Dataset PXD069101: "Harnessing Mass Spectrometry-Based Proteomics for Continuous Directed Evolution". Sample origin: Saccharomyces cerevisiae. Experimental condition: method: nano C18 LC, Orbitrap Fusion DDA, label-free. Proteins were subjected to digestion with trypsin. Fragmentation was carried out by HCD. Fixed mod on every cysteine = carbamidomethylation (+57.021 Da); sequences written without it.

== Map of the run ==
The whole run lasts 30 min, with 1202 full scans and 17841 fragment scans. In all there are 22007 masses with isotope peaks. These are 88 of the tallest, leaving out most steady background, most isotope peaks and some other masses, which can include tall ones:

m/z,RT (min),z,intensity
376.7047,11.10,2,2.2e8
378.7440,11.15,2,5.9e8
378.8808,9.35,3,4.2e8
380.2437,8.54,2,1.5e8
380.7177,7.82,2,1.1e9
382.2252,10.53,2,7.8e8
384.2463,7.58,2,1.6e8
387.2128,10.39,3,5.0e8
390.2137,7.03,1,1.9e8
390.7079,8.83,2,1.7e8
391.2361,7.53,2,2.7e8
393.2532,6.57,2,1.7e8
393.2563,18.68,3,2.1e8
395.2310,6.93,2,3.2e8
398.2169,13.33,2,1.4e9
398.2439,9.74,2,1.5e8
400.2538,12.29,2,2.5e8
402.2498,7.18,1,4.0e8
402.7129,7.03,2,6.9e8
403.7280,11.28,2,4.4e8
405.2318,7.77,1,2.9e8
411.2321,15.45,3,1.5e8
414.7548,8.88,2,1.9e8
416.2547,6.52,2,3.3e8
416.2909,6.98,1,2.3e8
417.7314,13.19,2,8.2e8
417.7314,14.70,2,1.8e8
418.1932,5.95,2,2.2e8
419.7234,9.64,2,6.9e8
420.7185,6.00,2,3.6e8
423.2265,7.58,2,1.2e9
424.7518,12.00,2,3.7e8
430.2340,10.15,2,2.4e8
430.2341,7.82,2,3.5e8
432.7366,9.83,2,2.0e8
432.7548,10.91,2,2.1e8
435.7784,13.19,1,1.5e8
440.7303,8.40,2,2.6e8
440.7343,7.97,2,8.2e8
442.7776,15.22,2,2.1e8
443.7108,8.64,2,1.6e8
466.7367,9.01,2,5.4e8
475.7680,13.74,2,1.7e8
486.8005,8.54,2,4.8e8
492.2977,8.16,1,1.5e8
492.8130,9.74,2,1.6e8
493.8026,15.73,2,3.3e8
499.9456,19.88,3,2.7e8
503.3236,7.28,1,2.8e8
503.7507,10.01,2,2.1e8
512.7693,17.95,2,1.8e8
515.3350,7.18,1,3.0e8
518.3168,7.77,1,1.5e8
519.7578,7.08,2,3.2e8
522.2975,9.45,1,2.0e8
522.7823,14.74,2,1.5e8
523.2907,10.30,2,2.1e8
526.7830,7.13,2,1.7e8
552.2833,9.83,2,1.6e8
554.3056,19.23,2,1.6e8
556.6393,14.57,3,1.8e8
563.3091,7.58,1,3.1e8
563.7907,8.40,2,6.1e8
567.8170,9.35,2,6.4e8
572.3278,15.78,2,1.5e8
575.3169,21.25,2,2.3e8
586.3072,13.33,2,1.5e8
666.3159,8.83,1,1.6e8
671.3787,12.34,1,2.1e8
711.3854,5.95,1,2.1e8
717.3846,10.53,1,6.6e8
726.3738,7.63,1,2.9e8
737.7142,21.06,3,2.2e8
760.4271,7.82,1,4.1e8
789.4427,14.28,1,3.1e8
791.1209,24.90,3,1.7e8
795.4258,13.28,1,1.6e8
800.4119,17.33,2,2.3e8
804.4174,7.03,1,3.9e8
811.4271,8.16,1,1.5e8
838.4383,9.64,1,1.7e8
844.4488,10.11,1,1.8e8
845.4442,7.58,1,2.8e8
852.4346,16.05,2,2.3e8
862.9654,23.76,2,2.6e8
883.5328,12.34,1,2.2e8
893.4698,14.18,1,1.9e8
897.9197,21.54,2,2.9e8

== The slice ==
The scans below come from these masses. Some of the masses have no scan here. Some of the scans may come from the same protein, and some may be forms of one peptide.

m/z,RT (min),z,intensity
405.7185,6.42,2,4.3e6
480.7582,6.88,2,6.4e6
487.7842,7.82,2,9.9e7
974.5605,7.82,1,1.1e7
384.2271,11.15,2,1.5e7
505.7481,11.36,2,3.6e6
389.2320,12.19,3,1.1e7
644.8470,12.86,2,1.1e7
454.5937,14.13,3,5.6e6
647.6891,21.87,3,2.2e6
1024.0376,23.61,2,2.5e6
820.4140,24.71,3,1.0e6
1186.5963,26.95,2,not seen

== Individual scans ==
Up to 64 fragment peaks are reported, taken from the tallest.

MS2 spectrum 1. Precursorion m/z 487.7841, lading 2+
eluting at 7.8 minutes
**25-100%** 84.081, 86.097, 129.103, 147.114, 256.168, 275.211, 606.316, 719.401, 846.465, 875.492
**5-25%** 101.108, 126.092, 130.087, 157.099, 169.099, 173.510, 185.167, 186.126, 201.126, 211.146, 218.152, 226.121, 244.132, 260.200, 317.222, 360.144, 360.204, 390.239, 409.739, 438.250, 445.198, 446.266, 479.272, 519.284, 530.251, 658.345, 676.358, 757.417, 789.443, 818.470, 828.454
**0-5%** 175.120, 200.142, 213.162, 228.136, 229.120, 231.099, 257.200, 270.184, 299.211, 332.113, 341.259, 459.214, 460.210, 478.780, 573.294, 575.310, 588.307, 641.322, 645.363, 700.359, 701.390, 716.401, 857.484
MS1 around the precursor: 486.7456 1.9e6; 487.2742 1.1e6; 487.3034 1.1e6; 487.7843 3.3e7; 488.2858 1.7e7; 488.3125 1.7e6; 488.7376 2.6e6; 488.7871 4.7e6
Hits:
#1 KGITEEVAK [99%]
From: Large ribosomal subunit protein eL24A (RPL24A, P04449) (or a close relative)
Ions assigned: [(84.081, "immonium K-NH3"), (129.103, "y1-H2O"), (846.465, "y8"), (147.114, "y1"), (86.097, "immonium L/I"), (479.272, "precursor-NH3++"), (130.087, "y1-NH3"), (218.152, "y2"), (676.358, "y6"), (658.345, "b6"), (789.443, "y7"), (757.417, "b7"), (317.222, "y3"), (828.454, "b8"), (101.108, "a1"), (360.144, "internal TEE"), (169.099, "b2-NH3"), (201.126, "y2-NH3"), (186.126, "b2"), (446.266, "y4"), (478.780, "precursor-H2O++"), (200.142, "y2-H2O"), (575.310, "y5"), (299.211, "b3"), (641.322, "b6-NH3"), (459.214, "internal TEEV")]
Likely co-fragmented peptide: VGVLSEDKK (2+), giving b2 157.099, b3 256.168, y2 275.211, y3 390.239, y4 519.284, y5 606.316, b7 700.359, y6 719.401, y7 818.470, y8 875.492

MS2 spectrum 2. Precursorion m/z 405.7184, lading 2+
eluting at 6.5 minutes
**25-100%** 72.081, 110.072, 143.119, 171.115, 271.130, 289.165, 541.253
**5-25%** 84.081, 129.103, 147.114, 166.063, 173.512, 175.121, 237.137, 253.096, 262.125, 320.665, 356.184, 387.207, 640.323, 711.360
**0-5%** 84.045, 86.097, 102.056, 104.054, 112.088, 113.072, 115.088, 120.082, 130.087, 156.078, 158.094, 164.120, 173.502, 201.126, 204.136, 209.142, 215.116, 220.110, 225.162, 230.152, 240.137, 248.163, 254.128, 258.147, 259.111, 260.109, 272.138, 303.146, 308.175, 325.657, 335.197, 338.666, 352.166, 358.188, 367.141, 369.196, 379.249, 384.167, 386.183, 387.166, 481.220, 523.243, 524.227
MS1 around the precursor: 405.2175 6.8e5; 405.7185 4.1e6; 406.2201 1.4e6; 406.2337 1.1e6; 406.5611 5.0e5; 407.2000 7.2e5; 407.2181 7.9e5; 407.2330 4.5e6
Hits:
#1 VAVHN[Deamidated]GGR [99%]
From: Large ribosomal subunit protein uL6A (RPL9A, P05738)
Ions assigned: [(271.130, "y5++"), (72.081, "immonium V"), (289.165, "y3"), (541.253, "y5"), (110.072, "immonium H"), (143.119, "a2"), (171.115, "b2"), (320.665, "y6++"), (640.323, "y6"), (356.184, "y7++"), (175.121, "y1"), (711.360, "y7"), (237.137, "internal VH"), (253.096, "internal HN[Deamidated]"), (387.166, "y4-NH3"), (209.142, "internal VH-CO"), (158.094, "y1-NH3"), (524.227, "y5-NH3"), (112.088, "immonium R-NH3"), (308.175, "internal AVH"), (386.183, "y4-H2O"), (352.166, "internal VHN[Deamidated]"), (272.138, "y3-NH3"), (215.116, "y2-NH3"), (367.141, "internal HN[Deamidated]GG")]

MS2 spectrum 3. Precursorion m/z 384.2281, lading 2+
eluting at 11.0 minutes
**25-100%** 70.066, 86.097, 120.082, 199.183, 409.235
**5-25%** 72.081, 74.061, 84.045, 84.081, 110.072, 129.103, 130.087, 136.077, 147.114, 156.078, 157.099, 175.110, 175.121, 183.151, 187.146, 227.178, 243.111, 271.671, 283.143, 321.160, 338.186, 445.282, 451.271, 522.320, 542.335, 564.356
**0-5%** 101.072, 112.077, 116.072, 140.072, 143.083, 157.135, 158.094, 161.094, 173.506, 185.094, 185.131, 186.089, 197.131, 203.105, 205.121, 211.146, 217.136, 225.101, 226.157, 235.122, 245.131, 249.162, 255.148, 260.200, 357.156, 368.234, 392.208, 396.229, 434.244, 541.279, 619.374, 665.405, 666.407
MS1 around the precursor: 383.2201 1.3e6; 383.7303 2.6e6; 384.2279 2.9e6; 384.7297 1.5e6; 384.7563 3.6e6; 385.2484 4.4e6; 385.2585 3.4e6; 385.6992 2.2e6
Hits:
#1 IIALNSH [30%]
#2 another sequence or form [70%]
From: rRNA 2'-O-methyltransferase fibrillarin (NOP1, P15646), if the peptide is right
Ions assigned: [(86.097, "immonium L/I"), (199.183, "a2"), (156.078, "y1"), (110.072, "immonium H"), (227.178, "b2"), (243.111, "y2"), (541.279, "y5"), (357.156, "y3"), (225.101, "y2-H2O")]

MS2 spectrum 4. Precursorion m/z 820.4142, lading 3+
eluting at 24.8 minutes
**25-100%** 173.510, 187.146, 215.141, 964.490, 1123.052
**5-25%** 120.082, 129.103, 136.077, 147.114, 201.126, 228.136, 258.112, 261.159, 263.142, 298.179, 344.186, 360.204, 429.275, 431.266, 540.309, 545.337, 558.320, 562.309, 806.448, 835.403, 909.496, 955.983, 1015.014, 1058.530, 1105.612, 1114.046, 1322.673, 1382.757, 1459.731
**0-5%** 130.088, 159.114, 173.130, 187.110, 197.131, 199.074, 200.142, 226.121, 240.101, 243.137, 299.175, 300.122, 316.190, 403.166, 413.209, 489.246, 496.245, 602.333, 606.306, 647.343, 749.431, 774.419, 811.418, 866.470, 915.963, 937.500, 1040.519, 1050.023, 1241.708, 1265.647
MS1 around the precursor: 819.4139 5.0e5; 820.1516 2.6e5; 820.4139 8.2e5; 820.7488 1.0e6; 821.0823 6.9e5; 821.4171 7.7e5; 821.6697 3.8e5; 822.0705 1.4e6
Hits:
#1 TIESTPSGNLHGCPVSFLMGLNK [99%]
From: Arginase (CAR1, P00812)
Ions assigned: [(187.146, "a2"), (964.490, "y18++"), (215.141, "b2"), (1123.052, "y21++"), (1114.046, "y21-H2O++"), (431.266, "y4"), (120.082, "immonium F"), (1105.612, "y10"), (1015.014, "y19++"), (1058.530, "y20++"), (129.103, "y1-H2O"), (1322.673, "y12"), (261.159, "y2"), (344.186, "b3"), (909.496, "y8"), (228.136, "internal NL"), (562.309, "y5"), (147.114, "y1"), (1459.731, "y13"), (955.983, "y18-NH3++"), (243.137, "internal IE"), (606.306, "internal PSGNLH"), (316.190, "a3"), (413.209, "b4-H2O"), (197.131, "b2-H2O"), (200.142, "internal NL-CO"), (1050.023, "y20-NH3++"), (159.114, "internal VS-CO"), (130.088, "y1-NH3"), (1265.647, "y11"), (915.963, "y17++"), (187.110, "internal VS")]

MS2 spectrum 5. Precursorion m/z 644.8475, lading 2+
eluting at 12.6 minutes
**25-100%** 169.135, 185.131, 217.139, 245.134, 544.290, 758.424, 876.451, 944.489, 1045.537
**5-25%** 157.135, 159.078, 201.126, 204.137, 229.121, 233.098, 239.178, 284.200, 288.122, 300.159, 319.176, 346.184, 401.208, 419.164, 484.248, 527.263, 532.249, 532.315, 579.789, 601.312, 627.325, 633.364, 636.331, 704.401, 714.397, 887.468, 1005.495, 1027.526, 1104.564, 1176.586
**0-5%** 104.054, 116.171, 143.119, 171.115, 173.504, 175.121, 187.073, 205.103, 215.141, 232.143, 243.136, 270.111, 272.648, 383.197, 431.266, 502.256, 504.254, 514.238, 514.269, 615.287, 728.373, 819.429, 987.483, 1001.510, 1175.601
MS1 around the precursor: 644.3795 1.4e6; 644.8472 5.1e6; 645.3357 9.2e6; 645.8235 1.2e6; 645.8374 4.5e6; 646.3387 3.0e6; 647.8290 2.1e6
Hits:
#1 IAVEGDATTNLGK [99%]
From: Acetolactate synthase catalytic subunit, mitochondrial (ILV2, P07342)
Ions assigned: [(185.131, "b2"), (876.451, "y9"), (1005.495, "y10"), (288.122, "internal DAT"), (157.135, "a2"), (579.789, "y12-NH3++"), (636.331, "precursor-NH3++"), (1104.564, "y11"), (704.401, "y7"), (284.200, "b3"), (300.159, "internal AVE"), (204.137, "y2"), (532.315, "y5"), (633.364, "y6"), (431.266, "y4"), (1175.601, "y12"), (819.429, "y8"), (987.483, "y10-H2O"), (270.111, "internal DAT-H2O")]

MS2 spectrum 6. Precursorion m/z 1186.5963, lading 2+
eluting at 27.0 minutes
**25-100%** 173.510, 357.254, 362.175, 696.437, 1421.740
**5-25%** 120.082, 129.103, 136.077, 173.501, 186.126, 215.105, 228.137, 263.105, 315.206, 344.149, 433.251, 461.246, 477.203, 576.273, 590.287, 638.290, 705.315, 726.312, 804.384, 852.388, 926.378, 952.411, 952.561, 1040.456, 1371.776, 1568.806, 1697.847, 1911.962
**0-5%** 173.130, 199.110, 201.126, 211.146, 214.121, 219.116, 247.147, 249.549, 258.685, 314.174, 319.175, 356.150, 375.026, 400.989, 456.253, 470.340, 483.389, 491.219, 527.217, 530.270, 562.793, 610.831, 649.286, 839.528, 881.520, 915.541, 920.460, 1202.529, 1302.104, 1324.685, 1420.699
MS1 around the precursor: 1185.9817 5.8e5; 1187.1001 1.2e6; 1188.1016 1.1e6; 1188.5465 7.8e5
Hits:
#1 VDFVDVEFPEENAGQPEIPLK [99%]
From: Glutamine--fructose-6-phosphate aminotransferase [isomerizing] (GFA1, P14742)
Ions assigned: [(1421.740, "y13"), (696.437, "y6"), (357.254, "y3"), (362.175, "b3"), (1568.806, "y14"), (576.273, "b5"), (120.082, "immonium F"), (1697.847, "y15"), (477.203, "internal DFVD"), (215.105, "b2"), (804.384, "b7"), (433.251, "a4"), (461.246, "b4"), (952.561, "y9"), (263.105, "internal DF"), (1911.962, "y17"), (129.103, "y1-H2O"), (344.149, "internal DVE"), (314.174, "internal VDV"), (491.219, "internal DVEF"), (470.340, "y4"), (881.520, "y8"), (211.146, "internal IP"), (356.150, "internal PEE"), (1324.685, "y12"), (247.147, "internal FV")]

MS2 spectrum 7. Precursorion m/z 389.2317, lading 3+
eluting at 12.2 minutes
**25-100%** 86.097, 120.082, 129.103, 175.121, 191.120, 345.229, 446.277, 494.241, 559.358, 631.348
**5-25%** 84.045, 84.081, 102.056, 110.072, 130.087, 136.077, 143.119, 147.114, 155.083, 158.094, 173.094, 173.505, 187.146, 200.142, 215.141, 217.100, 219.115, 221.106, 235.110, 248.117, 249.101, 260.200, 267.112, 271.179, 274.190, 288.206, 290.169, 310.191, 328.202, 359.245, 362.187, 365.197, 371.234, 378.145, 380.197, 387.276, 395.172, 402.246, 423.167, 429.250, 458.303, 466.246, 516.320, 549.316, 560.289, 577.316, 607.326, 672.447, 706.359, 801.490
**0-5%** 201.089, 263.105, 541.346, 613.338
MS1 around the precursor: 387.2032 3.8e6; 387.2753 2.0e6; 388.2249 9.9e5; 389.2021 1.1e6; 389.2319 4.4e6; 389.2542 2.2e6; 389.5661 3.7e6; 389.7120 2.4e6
Hits:
#1 VQHEIITGLR [99%]
From: Rho GDP-dissociation inhibitor (RDI1, Q12434)
Ions assigned: [(446.277, "y4"), (86.097, "immonium L/I"), (175.121, "y1"), (494.241, "b4"), (345.229, "y3"), (559.358, "y5"), (365.197, "b3"), (267.112, "internal HE"), (249.101, "internal HE-H2O"), (110.072, "immonium H"), (607.326, "b5"), (215.141, "internal IT"), (158.094, "y1-NH3"), (187.146, "internal IT-CO"), (288.206, "y2"), (102.056, "immonium E"), (271.179, "y2-NH3"), (200.142, "a2"), (380.197, "internal HEI"), (801.490, "y7"), (429.250, "y4-NH3"), (362.187, "internal HEI-H2O"), (395.172, "internal QHE"), (328.202, "y3-NH3"), (466.246, "a4"), (672.447, "y6"), (84.045, "immonium E-H2O"), (541.346, "y5-H2O")]

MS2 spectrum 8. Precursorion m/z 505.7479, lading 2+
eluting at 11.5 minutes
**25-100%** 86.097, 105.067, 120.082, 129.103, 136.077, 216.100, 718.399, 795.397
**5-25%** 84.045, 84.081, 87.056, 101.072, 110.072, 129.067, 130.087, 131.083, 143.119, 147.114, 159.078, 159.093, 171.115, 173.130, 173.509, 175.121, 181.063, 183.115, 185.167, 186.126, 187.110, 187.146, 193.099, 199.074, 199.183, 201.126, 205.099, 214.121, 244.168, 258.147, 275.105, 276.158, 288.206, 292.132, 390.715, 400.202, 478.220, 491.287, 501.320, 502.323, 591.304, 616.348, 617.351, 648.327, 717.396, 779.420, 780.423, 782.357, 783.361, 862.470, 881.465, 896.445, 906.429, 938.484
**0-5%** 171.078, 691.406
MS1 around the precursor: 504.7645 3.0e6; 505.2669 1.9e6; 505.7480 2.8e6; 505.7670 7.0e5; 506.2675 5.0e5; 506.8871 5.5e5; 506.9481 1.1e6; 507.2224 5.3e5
Hits:
#1 SQFGLSDEK [99%]
From: L-2-aminoadipate reductase (LYS2, P07702)
Ions assigned: [(86.097, "immonium L/I"), (795.397, "y7"), (216.100, "b2"), (120.082, "immonium F"), (129.103, "y1-H2O"), (648.327, "y6"), (147.114, "y1"), (84.081, "immonium K-NH3"), (276.158, "y2"), (478.220, "y4"), (258.147, "y2-H2O"), (130.087, "y1-NH3"), (101.072, "immonium Q"), (84.045, "immonium E-H2O"), (199.074, "b2-NH3"), (906.429, "y8-NH3"), (591.304, "y5")]

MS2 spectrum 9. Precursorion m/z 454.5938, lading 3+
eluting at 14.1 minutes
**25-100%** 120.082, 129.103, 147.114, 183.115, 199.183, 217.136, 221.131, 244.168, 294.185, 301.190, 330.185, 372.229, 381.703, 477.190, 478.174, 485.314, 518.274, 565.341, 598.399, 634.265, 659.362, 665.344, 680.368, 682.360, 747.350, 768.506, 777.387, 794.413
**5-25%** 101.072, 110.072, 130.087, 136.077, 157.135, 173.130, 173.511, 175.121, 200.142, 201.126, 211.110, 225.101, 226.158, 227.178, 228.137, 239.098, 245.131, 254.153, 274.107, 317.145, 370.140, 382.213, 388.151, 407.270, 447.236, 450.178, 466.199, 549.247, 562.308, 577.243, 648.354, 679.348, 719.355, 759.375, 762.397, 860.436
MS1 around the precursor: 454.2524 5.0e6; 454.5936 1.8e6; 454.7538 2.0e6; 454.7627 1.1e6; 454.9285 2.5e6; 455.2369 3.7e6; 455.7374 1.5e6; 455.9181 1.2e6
Hits:
#1 QNDHVGIILAGPK [99%]
From: Uncharacterized isomerase YHI9 (YHI9, P38765)
Ions assigned: [(485.314, "y5"), (372.229, "y4"), (301.190, "y3"), (634.265, "b6-NH3"), (244.168, "y2"), (147.114, "y1"), (768.506, "y8"), (747.350, "b7-NH3"), (598.399, "y6"), (478.174, "b4-NH3"), (129.103, "y1-H2O"), (477.190, "b4-H2O"), (577.243, "b5-NH3"), (130.087, "y1-NH3"), (110.072, "immonium H"), (225.101, "b2-H2O"), (226.158, "y2-H2O"), (860.436, "b8-NH3"), (101.072, "a1"), (239.098, "b4-H2O++"), (317.145, "b6-H2O++")]
Likely co-fragmented peptide: LNDGTLFK (2+), giving b2 228.137, y2 294.185, y3 407.270, y5 565.341, y6 680.368, y7 794.413

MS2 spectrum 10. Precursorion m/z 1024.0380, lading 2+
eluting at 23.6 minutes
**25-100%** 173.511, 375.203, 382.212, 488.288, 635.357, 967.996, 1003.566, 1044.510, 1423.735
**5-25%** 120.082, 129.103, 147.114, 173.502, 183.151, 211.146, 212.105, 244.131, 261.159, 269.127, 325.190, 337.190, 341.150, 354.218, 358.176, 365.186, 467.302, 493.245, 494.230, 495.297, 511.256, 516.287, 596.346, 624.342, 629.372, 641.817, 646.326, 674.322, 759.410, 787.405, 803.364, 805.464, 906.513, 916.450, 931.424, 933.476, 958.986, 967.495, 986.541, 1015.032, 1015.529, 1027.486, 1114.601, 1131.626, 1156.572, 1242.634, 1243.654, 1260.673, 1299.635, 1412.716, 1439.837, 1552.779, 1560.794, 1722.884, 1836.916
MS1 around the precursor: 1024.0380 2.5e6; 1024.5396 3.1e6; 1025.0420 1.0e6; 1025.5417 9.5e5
Hits:
#1 LPNGLEYEQPTGLFINNK [99%]
From: Potassium-activated aldehyde dehydrogenase, mitochondrial (ALD4, P46367)
Ions assigned: [(1003.566, "y9"), (375.203, "y3"), (635.357, "y5"), (488.288, "y4"), (382.212, "b4"), (967.996, "y17++ M+1"), (1044.510, "b9"), (1423.735, "y12"), (1114.601, "y10-NH3"), (624.342, "b6"), (1552.779, "y13"), (467.302, "a5"), (1260.673, "y11"), (967.495, "y17++"), (1015.529, "precursor-NH3++"), (261.159, "y2"), (916.450, "b8"), (511.256, "internal PNGLE"), (495.297, "b5"), (805.464, "y7"), (1131.626, "y10"), (269.127, "internal PNG"), (129.103, "y1-H2O"), (986.541, "y9-NH3"), (212.105, "internal PN"), (354.218, "a4"), (787.405, "b7"), (358.176, "y3-NH3"), (674.322, "internal PNGLEY"), (211.146, "b2"), (183.151, "a2"), (1299.635, "b12"), (906.513, "y8"), (244.131, "y2-NH3"), (516.287, "internal PTGLF"), (629.372, "internal PTGLFI"), (596.346, "a6"), (1412.716, "b13"), (1027.486, "b9-NH3"), (1015.032, "precursor-H2O++"), (325.190, "b3"), (958.986, "y17-NH3++"), (759.410, "a7"), (1722.884, "y15"), (147.114, "y1"), (120.082, "immonium F"), (1836.916, "y16"), (1243.654, "y11-NH3"), (365.186, "b4-NH3")]

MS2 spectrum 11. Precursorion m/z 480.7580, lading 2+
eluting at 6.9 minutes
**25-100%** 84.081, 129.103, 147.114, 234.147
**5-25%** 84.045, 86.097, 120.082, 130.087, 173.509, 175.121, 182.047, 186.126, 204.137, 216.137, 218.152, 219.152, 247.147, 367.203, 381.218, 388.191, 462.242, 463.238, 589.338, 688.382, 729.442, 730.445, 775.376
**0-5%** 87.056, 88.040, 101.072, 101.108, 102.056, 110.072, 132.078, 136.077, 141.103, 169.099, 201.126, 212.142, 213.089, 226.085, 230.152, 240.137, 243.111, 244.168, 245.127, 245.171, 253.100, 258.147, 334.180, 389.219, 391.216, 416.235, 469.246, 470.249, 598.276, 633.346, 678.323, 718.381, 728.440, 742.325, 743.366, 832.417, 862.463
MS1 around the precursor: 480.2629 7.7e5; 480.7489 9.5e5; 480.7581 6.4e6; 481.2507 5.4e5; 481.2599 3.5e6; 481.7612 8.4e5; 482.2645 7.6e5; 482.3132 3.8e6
Hits:
#1 KQEELDAK [90%]
From: Acetolactate synthase catalytic subunit, mitochondrial (ILV2, P07342)
Ions assigned: [(129.103, "y1-H2O"), (84.081, "immonium K-NH3"), (147.114, "y1"), (130.087, "y1-NH3"), (218.152, "y2"), (86.097, "immonium L/I"), (84.045, "immonium E-H2O"), (201.126, "y2-NH3"), (101.072, "immonium Q"), (88.040, "immonium D"), (240.137, "b2-NH3"), (102.056, "immonium E"), (832.417, "y7"), (743.366, "b6"), (101.108, "a1")]

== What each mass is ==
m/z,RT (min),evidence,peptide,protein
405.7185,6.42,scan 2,VAVHN[Deamidated]GGR,RPL9A
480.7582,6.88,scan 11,KQEELDAK,ILV2
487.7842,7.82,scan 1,KGITEEVAK,RPL24A (or a close relative)
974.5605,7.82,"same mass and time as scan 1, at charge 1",KGITEEVAK,RPL24A (or a close relative)
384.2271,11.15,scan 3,IIALNSH (only a guess),"NOP1, if the peptide is right"
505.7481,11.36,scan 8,SQFGLSDEK,LYS2
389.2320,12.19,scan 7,VQHEIITGLR,RDI1
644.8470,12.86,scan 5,IAVEGDATTNLGK,ILV2
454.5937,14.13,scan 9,QNDHVGIILAGPK,YHI9
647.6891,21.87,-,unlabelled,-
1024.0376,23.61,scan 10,LPNGLEYEQPTGLFINNK,ALD4
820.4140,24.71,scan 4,TIESTPSGNLHGCPVSFLMGLNK,CAR1
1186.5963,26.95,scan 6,VDFVDVEFPEENAGQPEIPLK,GFA1

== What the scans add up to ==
- Scans 5 and 11: 2 peptides of Acetolactate synthase catalytic subunit, mitochondrial (ILV2, P07342). These scans cover residues 421-433 and 621-628 of its 687 residues.